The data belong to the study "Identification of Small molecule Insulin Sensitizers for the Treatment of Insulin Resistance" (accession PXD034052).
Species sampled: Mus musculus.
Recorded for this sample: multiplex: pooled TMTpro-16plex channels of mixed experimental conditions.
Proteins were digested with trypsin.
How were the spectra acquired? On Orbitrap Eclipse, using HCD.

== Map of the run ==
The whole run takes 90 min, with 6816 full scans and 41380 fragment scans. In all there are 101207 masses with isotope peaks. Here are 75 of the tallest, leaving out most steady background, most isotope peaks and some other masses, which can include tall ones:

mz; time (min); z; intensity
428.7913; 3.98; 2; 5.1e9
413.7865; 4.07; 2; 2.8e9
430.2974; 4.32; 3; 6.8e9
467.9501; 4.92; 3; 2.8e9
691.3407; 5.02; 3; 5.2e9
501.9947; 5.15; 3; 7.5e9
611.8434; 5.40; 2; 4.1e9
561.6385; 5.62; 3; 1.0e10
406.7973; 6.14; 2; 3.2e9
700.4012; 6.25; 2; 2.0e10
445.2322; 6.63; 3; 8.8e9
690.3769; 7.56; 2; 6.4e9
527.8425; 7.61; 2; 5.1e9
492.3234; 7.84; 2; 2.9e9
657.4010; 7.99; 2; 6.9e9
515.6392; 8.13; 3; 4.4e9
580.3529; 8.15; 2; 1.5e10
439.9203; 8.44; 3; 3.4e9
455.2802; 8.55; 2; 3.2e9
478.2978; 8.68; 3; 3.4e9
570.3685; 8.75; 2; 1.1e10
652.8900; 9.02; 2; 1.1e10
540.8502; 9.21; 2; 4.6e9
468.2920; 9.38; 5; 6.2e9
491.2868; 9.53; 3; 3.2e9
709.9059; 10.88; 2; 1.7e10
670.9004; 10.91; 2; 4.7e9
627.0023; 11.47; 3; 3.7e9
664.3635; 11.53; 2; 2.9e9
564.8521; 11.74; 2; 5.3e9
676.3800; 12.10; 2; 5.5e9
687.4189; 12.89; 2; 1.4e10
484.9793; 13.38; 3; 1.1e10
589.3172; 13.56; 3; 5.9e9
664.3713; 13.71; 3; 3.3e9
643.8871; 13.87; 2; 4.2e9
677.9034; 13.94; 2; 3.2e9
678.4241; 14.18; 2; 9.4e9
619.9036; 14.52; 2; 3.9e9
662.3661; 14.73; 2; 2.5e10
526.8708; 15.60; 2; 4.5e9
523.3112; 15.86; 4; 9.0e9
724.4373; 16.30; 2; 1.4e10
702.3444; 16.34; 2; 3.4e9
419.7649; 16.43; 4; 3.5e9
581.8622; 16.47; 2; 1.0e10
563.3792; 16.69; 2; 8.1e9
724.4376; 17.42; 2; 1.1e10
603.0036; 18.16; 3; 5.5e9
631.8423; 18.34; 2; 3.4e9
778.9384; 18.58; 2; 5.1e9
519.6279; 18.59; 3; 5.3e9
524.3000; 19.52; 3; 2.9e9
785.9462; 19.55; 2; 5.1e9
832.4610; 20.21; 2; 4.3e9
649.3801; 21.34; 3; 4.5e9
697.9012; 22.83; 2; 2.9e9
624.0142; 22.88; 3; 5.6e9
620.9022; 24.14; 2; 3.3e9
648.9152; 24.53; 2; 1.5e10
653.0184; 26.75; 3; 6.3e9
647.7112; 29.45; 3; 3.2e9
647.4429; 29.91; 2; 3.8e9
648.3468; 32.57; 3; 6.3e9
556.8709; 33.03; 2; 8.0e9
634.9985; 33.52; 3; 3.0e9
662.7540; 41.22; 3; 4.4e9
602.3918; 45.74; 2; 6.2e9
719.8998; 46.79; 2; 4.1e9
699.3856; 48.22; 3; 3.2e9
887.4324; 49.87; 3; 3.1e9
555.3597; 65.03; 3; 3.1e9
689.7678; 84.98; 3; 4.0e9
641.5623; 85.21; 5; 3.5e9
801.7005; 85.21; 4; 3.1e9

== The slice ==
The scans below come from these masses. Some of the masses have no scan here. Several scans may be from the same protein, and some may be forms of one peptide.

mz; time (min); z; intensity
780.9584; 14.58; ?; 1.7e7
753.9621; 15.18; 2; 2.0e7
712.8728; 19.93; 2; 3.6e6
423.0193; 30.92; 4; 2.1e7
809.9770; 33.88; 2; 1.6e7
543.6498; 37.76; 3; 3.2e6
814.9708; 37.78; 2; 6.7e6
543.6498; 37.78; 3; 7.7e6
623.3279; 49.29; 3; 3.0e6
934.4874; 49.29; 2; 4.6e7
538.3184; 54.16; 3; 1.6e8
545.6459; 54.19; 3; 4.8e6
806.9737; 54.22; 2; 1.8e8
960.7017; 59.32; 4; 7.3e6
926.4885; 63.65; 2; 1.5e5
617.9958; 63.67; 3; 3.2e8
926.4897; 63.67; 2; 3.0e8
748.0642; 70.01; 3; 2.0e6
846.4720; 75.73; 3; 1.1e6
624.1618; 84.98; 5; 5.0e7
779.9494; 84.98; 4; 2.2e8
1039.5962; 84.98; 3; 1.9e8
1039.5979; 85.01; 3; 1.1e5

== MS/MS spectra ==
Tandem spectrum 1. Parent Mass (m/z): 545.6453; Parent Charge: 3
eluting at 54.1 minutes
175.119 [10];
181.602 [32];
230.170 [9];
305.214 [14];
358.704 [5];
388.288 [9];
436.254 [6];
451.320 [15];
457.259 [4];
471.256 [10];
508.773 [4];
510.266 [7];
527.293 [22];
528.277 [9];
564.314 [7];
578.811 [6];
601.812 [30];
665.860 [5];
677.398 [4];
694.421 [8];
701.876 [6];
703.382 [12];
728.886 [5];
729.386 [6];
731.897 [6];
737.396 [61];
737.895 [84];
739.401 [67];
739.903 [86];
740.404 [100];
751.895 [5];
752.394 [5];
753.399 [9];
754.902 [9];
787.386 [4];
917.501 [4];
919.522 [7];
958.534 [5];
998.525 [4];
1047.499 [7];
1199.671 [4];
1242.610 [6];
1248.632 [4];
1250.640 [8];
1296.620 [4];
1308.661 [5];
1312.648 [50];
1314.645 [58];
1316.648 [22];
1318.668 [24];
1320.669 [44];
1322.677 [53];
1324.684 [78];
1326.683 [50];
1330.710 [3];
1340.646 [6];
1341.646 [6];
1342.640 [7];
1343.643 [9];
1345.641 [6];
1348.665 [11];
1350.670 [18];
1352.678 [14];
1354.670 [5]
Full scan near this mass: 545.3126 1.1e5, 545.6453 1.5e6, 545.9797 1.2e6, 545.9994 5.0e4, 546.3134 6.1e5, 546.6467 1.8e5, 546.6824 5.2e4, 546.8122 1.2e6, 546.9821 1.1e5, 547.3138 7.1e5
Putative peptide: (tmtpro)-MQILEGWK(tmtpro) with a sodium ion in place of a proton (+21.982 Da) (unlocalised)
Confidence: low
What each peak is:
305.214	cleaved tag
436.254	b1
451.320	y1
471.256	y5-NH3++
564.314	b2
677.398	b3
694.421	y3
958.534	y5
998.525	b6
1199.671	y7

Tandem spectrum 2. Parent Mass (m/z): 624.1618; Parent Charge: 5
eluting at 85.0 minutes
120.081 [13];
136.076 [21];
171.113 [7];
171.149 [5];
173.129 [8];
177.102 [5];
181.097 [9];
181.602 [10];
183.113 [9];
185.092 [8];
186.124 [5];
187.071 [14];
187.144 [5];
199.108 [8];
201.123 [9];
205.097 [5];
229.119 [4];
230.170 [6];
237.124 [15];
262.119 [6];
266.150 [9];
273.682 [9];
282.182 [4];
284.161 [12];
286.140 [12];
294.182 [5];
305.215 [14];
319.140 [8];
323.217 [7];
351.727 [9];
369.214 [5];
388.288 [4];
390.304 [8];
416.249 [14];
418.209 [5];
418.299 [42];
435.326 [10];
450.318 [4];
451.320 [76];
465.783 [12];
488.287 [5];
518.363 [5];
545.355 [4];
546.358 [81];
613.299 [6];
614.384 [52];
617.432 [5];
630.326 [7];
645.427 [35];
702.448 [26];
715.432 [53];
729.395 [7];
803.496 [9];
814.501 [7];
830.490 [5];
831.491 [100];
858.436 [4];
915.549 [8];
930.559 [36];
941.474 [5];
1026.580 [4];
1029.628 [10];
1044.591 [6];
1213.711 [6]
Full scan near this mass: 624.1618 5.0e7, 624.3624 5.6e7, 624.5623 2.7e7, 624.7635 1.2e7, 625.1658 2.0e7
Putative peptide: (tmtpro)-LQVGEVVTTIPTIGFNVETVTYK(tmtpro)
Confidence: high
What each peak is:
120.081	Imm-F
136.076	Imm-Y
171.113	int(IG)
173.129	int(VT-CO)
177.102	int(GF-CO)
181.097	int(PT-H2O)
183.113	int(VT-H2O)
187.071	int(GE)
199.108	int(PT)
201.123	int(VT)
205.097	int(GF)
229.119	int(EV)
262.119	int(FN)
286.140	int(VGE)
305.215	cleaved tag
319.140	int(GFN)
369.214	int(PTIG)
390.304	a1
418.209	int(GFNV)
418.299	b1
451.320	y1
518.363	a2
546.358	b2
614.384	y2
617.432	a3
630.326	int(PTIGFN)
645.427	b3
702.448	b4
715.432	y3
803.496	a5
814.501	y4
831.491	b5
915.549	y5
930.559	b6
1026.580	y6-H2O
1029.628	b7
1044.591	y6
1213.711	b9-H2O

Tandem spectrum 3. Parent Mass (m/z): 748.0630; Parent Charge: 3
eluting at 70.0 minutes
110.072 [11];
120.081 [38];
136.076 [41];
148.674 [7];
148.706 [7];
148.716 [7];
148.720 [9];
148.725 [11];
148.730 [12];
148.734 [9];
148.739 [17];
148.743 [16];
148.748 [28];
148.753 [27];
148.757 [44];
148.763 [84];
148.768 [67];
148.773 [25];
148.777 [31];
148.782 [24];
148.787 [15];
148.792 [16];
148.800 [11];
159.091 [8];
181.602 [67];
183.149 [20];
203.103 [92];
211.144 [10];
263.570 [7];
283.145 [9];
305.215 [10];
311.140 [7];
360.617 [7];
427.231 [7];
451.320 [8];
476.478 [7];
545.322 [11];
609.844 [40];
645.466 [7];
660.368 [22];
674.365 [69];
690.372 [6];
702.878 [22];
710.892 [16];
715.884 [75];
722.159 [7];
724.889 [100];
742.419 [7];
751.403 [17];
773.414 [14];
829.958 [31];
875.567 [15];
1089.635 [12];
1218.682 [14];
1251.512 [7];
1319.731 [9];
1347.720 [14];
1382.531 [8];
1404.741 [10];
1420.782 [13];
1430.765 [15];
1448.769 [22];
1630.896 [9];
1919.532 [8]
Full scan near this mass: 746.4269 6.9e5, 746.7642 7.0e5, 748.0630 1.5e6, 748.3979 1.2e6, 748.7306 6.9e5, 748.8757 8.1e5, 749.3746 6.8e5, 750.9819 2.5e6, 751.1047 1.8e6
Putative peptide: (tmtpro)-RLETVWEETPLYFAPS
Confidence: fairly high
What each peak is:
120.081	Imm-F
136.076	Imm-Y
159.091	Imm-W
183.149	int(PL-CO)
203.103	y2
211.144	int(PL)
283.145	int(YF-CO)
305.215	cleaved tag
311.140	int(YF)
545.322	b6++
609.844	b7++
674.365	b8++
715.884	b9-H2O++
724.889	b9++
773.414	b10++
829.958	b11++
1089.635	b6
1218.682	b7
1319.731	a8
1347.720	b8
1420.782	a9
1430.765	b9-H2O
1448.769	b9

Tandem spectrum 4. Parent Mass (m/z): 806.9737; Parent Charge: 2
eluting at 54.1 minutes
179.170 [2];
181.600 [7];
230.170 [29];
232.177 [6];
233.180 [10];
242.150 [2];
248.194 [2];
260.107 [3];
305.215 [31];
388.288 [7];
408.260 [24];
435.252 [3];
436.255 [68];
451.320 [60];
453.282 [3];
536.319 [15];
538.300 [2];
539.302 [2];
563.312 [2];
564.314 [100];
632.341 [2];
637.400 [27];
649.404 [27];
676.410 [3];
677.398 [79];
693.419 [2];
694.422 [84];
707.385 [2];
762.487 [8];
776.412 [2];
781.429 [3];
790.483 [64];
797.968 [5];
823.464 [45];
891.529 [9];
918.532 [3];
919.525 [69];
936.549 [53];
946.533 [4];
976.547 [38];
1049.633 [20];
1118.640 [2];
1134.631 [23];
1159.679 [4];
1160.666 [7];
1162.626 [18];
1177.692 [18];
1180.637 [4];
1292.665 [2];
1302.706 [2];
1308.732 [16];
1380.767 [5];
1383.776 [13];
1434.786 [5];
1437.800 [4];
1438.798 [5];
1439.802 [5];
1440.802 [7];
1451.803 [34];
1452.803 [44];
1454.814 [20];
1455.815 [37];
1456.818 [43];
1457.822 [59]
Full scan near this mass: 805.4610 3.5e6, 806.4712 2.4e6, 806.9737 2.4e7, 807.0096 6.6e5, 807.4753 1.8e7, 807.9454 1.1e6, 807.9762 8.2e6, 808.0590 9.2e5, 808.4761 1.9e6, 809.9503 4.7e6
Putative peptide: (tmtpro)-MQILEGWK(tmtpro)
Confidence: high
What each peak is:
242.150	int(QI)
305.215	cleaved tag
408.260	a1
436.255	b1
451.320	y1
536.319	a2
564.314	b2
637.400	y2
649.404	a3
676.410	y3-H2O
677.398	b3
694.422	y3
762.487	a4
790.483	b4
797.968	precursor-H2O++
823.464	y4
891.529	a5
918.532	y5-H2O
919.525	b5
936.549	y5
976.547	b6
1049.633	y6
1134.631	a7
1159.679	y7-H2O
1160.666	y7-NH3
1162.626	b7
1177.692	y7

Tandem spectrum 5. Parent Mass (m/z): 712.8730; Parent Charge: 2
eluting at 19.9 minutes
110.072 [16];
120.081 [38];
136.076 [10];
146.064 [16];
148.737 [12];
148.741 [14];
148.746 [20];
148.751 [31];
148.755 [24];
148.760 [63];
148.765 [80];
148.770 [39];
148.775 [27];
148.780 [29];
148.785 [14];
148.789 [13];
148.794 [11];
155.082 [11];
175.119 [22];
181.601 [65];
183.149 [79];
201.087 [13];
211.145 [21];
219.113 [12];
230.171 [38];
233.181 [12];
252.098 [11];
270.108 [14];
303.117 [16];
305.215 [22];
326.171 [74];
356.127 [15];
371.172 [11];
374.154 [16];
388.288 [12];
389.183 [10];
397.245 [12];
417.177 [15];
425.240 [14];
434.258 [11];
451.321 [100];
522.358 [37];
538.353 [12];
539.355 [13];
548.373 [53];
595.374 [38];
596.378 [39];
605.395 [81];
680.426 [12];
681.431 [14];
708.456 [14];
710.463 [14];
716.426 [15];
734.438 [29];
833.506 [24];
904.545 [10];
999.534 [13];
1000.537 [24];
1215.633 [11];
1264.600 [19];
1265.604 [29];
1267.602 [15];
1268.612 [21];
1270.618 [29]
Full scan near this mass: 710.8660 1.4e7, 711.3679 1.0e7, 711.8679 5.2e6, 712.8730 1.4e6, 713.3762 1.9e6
Putative peptide: unassigned

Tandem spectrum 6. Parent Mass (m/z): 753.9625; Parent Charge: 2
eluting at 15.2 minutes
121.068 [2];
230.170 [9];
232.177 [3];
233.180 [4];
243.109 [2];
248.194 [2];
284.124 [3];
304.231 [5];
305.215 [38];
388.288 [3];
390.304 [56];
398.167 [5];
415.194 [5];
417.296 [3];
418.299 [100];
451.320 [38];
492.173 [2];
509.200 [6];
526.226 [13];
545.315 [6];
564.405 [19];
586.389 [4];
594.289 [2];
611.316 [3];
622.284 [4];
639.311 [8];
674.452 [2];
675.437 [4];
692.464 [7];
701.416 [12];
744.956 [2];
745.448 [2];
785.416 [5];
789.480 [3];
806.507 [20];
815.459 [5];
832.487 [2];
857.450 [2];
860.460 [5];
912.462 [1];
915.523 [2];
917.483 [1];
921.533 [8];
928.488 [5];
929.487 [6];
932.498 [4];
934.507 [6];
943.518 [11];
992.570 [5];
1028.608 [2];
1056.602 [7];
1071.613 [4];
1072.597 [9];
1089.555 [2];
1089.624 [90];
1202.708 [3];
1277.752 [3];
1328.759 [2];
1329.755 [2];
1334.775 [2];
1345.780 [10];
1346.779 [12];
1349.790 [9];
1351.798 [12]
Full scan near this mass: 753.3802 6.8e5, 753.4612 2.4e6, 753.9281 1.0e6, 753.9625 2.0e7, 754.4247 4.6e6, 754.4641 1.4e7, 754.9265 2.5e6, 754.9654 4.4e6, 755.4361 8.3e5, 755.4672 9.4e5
Putative peptide: (tmtpro)-IPADNQIK(tmtpro)
Confidence: high
What each peak is:
243.109	int(NQ)
284.124	int(PAD)
305.215	cleaved tag
390.304	a1
398.167	int(PADN)
418.299	b1
451.320	y1
526.226	int(PADNQ)
545.315	y7++
564.405	y2
586.389	b3
639.311	int(PADNQI)
674.452	y3-H2O
675.437	y3-NH3
692.464	y3
701.416	b4
744.956	precursor-H2O++
745.448	precursor-NH3++
789.480	y4-NH3
806.507	y4
815.459	b5
915.523	a6
921.533	y5
943.518	b6
992.570	y6
1028.608	a7
1056.602	b7
1071.613	y7-H2O
1072.597	y7-NH3
1089.624	y7

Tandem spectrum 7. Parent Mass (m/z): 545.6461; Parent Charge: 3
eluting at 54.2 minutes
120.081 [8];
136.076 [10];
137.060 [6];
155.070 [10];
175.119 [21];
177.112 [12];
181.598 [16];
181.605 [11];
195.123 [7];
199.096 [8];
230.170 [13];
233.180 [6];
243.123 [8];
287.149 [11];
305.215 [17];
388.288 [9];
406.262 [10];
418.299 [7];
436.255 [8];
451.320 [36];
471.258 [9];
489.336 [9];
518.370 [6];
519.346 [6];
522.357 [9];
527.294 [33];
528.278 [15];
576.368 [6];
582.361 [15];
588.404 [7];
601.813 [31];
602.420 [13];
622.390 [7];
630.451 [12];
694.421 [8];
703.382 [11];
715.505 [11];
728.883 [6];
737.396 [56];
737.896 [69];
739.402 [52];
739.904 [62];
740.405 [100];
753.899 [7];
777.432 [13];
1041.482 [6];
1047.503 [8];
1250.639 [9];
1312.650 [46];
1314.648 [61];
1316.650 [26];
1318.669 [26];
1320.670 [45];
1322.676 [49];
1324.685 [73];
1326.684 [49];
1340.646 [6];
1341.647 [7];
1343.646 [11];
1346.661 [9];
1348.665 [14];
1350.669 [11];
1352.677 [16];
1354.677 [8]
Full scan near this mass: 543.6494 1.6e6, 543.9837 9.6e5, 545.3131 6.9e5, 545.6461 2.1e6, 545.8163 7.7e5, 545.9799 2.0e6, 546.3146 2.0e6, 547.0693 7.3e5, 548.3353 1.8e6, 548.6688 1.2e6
Putative peptide: no confident match

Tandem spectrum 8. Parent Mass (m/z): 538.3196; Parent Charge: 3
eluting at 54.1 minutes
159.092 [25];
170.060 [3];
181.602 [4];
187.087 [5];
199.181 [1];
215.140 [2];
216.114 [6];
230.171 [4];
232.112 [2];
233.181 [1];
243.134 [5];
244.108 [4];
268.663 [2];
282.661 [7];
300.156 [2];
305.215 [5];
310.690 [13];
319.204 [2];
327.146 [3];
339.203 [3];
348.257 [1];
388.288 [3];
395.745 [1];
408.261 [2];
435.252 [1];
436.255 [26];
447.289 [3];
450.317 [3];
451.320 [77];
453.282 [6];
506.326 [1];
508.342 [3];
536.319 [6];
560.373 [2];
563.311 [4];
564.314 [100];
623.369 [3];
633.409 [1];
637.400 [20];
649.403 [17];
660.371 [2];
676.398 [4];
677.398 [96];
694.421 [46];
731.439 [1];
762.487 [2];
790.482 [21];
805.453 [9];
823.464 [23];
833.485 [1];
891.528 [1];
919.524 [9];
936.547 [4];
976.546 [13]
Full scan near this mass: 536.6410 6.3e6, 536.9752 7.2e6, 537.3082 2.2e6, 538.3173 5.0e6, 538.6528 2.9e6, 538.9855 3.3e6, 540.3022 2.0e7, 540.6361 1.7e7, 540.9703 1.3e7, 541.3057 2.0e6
The same neutral mass as scan 4, at another charge and at about the same time. Recurring here: that scan's b4, b5, b6, y1, y2, y3, y4 and y5.
Putative peptide: (tmtpro)-MQILEGWK(tmtpro)
Confidence: high
What each peak is:
159.092	Imm-W
215.140	int(LE-CO)
216.114	int(GW-CO)
243.134	int(LE)
244.108	int(GW)
300.156	int(LEG)
305.215	cleaved tag
310.690	y2-NH3++
319.204	y2++
339.203	y3-NH3++
408.261	a1
436.255	b1
451.320	y1
536.319	a2
564.314	b2
637.400	y2
649.403	a3
660.371	b3-NH3
677.398	b3
694.421	y3
762.487	a4
790.482	b4
805.453	y4-H2O
823.464	y4
891.528	a5
919.524	b5
936.547	y5
976.546	b6

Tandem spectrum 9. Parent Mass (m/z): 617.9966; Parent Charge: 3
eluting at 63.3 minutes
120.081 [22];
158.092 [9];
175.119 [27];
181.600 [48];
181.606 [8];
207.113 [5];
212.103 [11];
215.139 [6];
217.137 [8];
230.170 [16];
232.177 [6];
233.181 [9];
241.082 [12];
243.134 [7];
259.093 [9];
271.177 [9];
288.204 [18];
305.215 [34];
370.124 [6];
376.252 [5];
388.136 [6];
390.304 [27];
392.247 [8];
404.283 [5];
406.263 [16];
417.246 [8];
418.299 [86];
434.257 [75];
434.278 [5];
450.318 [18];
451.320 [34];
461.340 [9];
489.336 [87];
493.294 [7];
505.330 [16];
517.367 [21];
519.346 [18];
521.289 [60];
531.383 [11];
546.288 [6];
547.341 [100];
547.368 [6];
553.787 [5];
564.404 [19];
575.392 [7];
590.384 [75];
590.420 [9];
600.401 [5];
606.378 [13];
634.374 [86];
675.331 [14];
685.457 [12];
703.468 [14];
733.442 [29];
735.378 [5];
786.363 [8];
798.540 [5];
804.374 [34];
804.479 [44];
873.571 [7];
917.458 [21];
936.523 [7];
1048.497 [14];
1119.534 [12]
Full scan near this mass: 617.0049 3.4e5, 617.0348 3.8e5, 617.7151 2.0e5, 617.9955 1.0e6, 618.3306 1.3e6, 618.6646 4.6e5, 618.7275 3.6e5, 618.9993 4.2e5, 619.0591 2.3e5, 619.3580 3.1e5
Putative peptide: (tmtpro)-SELVAMLEEEELR
Confidence: high
What each peak is:
158.092	y1-NH3
175.119	y1
271.177	y2-NH3
288.204	y2
305.215	cleaved tag
370.124	int(EEE-H2O)
388.136	int(EEE)
392.247	b1
417.246	y3
493.294	a2
521.289	b2
546.288	y4
606.378	a3
634.374	b3
675.331	y5
733.442	b4
786.363	y6-H2O
804.374	y6
804.479	b5
917.458	y7
1048.497	y8
1119.534	y9

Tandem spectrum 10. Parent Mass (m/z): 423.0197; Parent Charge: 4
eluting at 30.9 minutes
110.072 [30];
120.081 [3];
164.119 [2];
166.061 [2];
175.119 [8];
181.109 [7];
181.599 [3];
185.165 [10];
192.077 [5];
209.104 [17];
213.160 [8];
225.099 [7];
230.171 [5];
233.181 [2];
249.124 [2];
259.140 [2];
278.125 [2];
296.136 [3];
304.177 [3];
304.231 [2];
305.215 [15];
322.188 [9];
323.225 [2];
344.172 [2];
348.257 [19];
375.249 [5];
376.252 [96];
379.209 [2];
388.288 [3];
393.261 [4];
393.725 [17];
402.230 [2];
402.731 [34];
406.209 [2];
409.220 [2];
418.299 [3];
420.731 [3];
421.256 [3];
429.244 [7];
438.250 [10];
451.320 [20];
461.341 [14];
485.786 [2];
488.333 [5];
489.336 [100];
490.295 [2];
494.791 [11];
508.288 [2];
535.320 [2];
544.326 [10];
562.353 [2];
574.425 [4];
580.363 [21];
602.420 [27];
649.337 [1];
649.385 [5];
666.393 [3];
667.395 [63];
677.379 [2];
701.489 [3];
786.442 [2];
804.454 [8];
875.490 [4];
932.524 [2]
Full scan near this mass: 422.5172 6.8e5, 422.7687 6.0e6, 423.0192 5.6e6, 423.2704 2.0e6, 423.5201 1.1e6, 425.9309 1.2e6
Putative peptide: (tmtpro)-ALIVLAHSEK(tmtpro)
Confidence: high
What each peak is:
110.072	Imm-H
181.109	int(AH-CO)
185.165	int(IV-CO)
209.104	int(AH)
213.160	int(IV)
225.099	int(HS)
278.125	int(AHS-H2O)
296.136	int(AHS)
305.215	cleaved tag
322.188	int(LAH)
348.257	a1
376.252	b1
393.725	y4-H2O++
402.731	y4++
409.220	int(LAHS)
421.256	int(VLAH)
429.244	y5-H2O++
438.250	y5++
451.320	y1
461.341	a2
485.786	y6-H2O++
489.336	b2
494.791	y6++
535.320	y7-H2O++
544.326	y7++
562.353	y2-H2O
574.425	a3
580.363	y2
602.420	b3
649.385	y3-H2O
667.395	y3
701.489	b4
786.442	y4-H2O
804.454	y4
875.490	y5

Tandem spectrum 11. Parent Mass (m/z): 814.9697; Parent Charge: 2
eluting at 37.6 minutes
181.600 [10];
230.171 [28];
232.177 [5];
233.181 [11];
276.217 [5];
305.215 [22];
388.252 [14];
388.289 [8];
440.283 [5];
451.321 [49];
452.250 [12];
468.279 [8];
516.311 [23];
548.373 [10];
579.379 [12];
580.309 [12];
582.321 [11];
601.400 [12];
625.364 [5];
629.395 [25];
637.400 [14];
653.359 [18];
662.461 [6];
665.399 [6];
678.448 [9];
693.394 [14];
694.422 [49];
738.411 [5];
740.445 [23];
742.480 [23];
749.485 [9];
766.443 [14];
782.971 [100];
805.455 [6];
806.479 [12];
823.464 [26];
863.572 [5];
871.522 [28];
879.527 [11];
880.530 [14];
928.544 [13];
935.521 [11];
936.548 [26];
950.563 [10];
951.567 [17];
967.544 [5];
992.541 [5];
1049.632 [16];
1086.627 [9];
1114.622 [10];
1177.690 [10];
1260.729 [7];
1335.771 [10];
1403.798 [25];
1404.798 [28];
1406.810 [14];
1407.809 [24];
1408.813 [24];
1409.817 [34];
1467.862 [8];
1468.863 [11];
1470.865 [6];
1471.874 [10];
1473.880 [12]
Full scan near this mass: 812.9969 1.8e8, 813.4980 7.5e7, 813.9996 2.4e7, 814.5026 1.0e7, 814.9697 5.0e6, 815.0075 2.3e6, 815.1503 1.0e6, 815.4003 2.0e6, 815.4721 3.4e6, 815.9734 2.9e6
Relative to scan 8, the neutral mass is about 15.99 Da heavier. Shared peaks include scan 8's y1, y2, y3, y4 and y5. Shifted by that mass: that scan's b1 to 452.250, b2 to 580.309, b3 to 693.394, b4 to 806.479, b5 to 935.521.
Putative peptide: (tmtpro)-M(ox)QILEGWK(tmtpro)
Confidence: high
What each peak is:
305.215	cleaved tag
451.321	y1
452.250	b1
516.311	y6-H2O++
580.309	b2
629.395	b3-CH4SO
637.400	y2
665.399	a3
693.394	b3
694.422	y3
742.480	b4-CH4SO
782.971	precursor-CH4SO++
805.455	y4-H2O
806.479	b4
823.464	y4
871.522	b5-CH4SO
928.544	b6-CH4SO
935.521	b5
936.548	y5
992.541	b6
1049.632	y6
1114.622	b7-CH4SO
1177.690	y7

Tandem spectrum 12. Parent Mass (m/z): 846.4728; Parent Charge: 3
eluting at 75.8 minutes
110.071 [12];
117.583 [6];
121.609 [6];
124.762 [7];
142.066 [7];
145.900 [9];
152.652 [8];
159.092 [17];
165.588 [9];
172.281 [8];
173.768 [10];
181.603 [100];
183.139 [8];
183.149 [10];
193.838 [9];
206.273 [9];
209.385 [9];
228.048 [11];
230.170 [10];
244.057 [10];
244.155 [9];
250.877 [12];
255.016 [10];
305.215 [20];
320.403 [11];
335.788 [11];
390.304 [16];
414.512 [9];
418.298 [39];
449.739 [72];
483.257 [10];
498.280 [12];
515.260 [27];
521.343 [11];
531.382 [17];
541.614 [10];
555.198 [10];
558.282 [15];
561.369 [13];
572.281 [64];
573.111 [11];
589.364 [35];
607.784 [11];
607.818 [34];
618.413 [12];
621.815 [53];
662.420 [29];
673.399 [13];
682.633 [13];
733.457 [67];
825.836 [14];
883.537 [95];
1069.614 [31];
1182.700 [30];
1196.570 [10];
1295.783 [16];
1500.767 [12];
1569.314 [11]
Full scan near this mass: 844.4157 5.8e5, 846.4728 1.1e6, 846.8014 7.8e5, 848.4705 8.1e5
Putative peptide: (tmtpro)-QGVHGDMNVILWPIQSGILR
Confidence: fairly high
What each peak is:
110.071	Imm-H
159.092	Imm-W
305.215	cleaved tag
449.739	b6++
483.257	int(PIQSG)
515.260	b7++
561.369	a3
572.281	b8++
589.364	b3
621.815	b9++
673.399	y6
883.537	y8
1069.614	y9
1182.700	y10
1295.783	y11

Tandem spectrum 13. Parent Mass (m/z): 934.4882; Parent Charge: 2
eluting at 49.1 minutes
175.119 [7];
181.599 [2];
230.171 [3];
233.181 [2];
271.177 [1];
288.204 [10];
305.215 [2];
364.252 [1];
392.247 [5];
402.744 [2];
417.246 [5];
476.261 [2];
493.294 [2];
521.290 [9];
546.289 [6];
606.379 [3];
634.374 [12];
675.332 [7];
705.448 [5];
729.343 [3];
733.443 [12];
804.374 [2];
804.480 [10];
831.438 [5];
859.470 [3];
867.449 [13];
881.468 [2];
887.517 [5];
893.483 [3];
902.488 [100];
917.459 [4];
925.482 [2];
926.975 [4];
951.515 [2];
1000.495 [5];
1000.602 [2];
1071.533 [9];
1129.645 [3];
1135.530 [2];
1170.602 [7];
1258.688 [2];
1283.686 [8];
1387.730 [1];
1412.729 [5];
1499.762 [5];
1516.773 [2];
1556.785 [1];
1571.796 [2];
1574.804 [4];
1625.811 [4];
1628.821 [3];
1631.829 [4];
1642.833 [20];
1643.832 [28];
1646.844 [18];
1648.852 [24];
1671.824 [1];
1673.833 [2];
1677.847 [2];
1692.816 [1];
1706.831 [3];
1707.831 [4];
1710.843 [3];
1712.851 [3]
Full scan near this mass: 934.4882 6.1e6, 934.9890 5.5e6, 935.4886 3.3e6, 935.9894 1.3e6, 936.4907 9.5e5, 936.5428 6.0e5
Against scan 9, this peptide measures about 15.99 Da heavier. Shared peaks include that scan's b5, y1, y2, y3, y4, y5, y6 and y7. Moved by the same mass: scan 9's y9 to 1135.530.
Putative peptide: (tmtpro)-SELVAM(ox)LEEEELR
Confidence: high
What each peak is:
175.119	y1
271.177	y2-NH3
288.204	y2
305.215	cleaved tag
364.252	a1
392.247	b1
417.246	y3
493.294	a2
521.290	b2
546.289	y4
606.379	a3
634.374	b3
675.332	y5
705.448	a4
733.443	b4
804.374	y6
804.480	b5
887.517	b6-CH4SO
902.488	precursor-CH4SO++
917.459	y7
925.482	precursor-H2O++
951.515	b6
1000.495	y8-CH4SO
1000.602	b7-CH4SO
1071.533	y9-CH4SO
1129.645	b8-CH4SO
1135.530	y9
1170.602	y10-CH4SO
1258.688	b9-CH4SO
1283.686	y11-CH4SO
1387.730	b10-CH4SO
1412.729	y12-CH4SO
1516.773	b11-CH4SO

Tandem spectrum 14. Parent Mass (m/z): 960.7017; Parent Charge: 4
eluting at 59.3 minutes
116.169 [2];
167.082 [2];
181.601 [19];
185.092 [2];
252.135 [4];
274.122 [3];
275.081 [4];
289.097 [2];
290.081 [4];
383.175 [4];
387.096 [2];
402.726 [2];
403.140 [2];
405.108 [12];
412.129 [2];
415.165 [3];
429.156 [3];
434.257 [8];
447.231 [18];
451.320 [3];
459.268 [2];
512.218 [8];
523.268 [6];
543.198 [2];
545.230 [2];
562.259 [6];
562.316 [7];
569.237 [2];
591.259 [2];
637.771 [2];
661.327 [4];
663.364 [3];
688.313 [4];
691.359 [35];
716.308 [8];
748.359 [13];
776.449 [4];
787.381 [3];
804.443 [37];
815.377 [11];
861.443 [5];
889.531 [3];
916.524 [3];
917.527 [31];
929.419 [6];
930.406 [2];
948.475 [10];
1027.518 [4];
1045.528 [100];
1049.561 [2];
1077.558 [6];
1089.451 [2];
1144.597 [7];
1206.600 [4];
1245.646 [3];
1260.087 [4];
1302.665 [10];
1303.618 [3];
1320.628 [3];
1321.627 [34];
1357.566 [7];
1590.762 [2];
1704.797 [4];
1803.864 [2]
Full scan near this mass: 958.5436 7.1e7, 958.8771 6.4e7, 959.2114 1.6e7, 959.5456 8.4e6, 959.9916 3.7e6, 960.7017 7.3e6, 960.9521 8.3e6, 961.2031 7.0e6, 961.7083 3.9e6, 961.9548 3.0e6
Putative peptide: (tmtpro)-EQELLC(cam)EDPPGMEGFVNC(cam)QGTVPSLSVDSQGR
Confidence: high
What each peak is:
167.082	int(PS-H2O)
185.092	int(PS)
252.135	int(PPG)
274.122	int(LC(cam))
275.081	int(NC(cam))
289.097	int(C(cam)Q)
290.081	int(C(cam)E)
383.175	int(PPGM)
387.096	int(C(cam)ED-H2O)
403.140	int(NC(cam)Q)
405.108	int(C(cam)ED)
415.165	int(PGME)
434.257	b1
447.231	y4
512.218	int(PPGME)
523.268	y10++
545.230	y5-NH3
562.259	y5
562.316	b2
569.237	int(PPGMEG)
661.327	y6
663.364	a3
691.359	b3
748.359	y7
776.449	a4
804.443	b4
861.443	y8
889.531	a5
917.527	b5
948.475	y9
1027.518	y10-H2O
1045.528	y10
1049.561	a6
1077.558	b6
1144.597	y11
1206.600	b7
1245.646	y12
1260.087	y24++
1302.665	y13
1303.618	b8-H2O
1321.627	b8
1590.762	y15
1704.797	y16
1803.864	y17

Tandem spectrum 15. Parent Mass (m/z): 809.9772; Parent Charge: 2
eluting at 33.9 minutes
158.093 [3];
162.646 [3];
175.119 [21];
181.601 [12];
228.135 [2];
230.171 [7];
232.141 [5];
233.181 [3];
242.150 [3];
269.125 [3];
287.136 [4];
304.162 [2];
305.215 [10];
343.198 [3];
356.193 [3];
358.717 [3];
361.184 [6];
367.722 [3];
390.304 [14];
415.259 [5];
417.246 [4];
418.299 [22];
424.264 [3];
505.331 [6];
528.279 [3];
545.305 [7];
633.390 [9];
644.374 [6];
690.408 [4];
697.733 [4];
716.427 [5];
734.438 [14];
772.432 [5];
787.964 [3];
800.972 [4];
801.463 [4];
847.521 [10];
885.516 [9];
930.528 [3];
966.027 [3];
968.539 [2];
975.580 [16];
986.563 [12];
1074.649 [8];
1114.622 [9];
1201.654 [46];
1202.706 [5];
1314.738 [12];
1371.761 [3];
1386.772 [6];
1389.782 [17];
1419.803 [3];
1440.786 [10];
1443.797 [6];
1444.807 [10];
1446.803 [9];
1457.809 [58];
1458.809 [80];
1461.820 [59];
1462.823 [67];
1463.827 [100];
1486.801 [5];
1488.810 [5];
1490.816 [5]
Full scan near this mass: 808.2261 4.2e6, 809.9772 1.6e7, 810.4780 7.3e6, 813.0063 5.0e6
Putative peptide: (tmtpro)-LSQTLQVQLER
Confidence: high
What each peak is:
158.093	y1-NH3
175.119	y1
287.136	y2-NH3
304.162	y2
305.215	cleaved tag
343.198	int(QTL)
356.193	int(QVQ)
390.304	a1
417.246	y3
418.299	b1
505.331	b2
528.279	y4-NH3
545.305	y4
633.390	b3
644.374	y5
716.427	b4-H2O
734.438	b4
772.432	y6
800.972	precursor-H2O++
801.463	precursor-NH3++
847.521	b5
885.516	y7
975.580	b6
986.563	y8
1074.649	b7
1114.622	y9
1201.654	y10
1202.706	b8

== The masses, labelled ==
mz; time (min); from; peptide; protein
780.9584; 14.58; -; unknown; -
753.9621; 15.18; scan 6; (tmtpro)-IPADNQIK(tmtpro); Nqo1
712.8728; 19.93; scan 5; unknown; -
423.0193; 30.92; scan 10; (tmtpro)-ALIVLAHSEK(tmtpro); Nqo1
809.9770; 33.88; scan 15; (tmtpro)-LSQTLQVQLER; Rabep1
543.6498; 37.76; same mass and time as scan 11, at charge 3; (tmtpro)-M(ox)QILEGWK(tmtpro); Nqo1
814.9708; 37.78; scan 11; (tmtpro)-M(ox)QILEGWK(tmtpro); Nqo1
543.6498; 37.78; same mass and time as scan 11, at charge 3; (tmtpro)-M(ox)QILEGWK(tmtpro); Nqo1
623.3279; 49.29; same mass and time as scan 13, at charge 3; (tmtpro)-SELVAM(ox)LEEEELR; Arl1
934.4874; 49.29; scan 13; (tmtpro)-SELVAM(ox)LEEEELR; Arl1
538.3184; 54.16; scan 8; (tmtpro)-MQILEGWK(tmtpro); Nqo1
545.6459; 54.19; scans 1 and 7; (tmtpro)-MQILEGWK(tmtpro) with a sodium ion in place of a proton (+21.982 Da) (unlocalised) (only a guess); Nqo1, if the peptide is right
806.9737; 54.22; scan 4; (tmtpro)-MQILEGWK(tmtpro); Nqo1
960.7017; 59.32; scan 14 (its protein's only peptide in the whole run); (tmtpro)-EQELLC(cam)EDPPGMEGFVNC(cam)QGTVPSLSVDSQGR; Adrb2 (rests on one peptide)
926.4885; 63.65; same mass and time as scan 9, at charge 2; (tmtpro)-SELVAMLEEEELR; Arl1
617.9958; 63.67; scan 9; (tmtpro)-SELVAMLEEEELR; Arl1
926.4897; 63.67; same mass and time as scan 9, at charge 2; (tmtpro)-SELVAMLEEEELR; Arl1
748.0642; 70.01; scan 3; (tmtpro)-RLETVWEETPLYFAPS; Nqo1
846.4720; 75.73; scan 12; (tmtpro)-QGVHGDMNVILWPIQSGILR; Nqo1
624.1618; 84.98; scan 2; (tmtpro)-LQVGEVVTTIPTIGFNVETVTYK(tmtpro); Arl1
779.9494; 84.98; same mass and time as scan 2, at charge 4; (tmtpro)-LQVGEVVTTIPTIGFNVETVTYK(tmtpro); Arl1
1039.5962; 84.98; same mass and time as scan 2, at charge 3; (tmtpro)-LQVGEVVTTIPTIGFNVETVTYK(tmtpro); Arl1
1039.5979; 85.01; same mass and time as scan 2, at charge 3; (tmtpro)-LQVGEVVTTIPTIGFNVETVTYK(tmtpro); Arl1

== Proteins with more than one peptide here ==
- Scans 2, 9 and 13: 2 peptides of ADP-ribosylation factor-like protein 1 (Arl1, P61211). These scans cover residues 37-59 and 105-117 of its 181 residues.
- Scans 3, 4, 6, 8, 10, 11 and 12: 5 peptides of NAD(P)H dehydrogenase [quinone] 1 (Nqo1, Q64669). These scans cover residues 6-15, 159-178, 202-209, 211-226 and 264-271 of its 274 residues. Scan 1 may belong here too.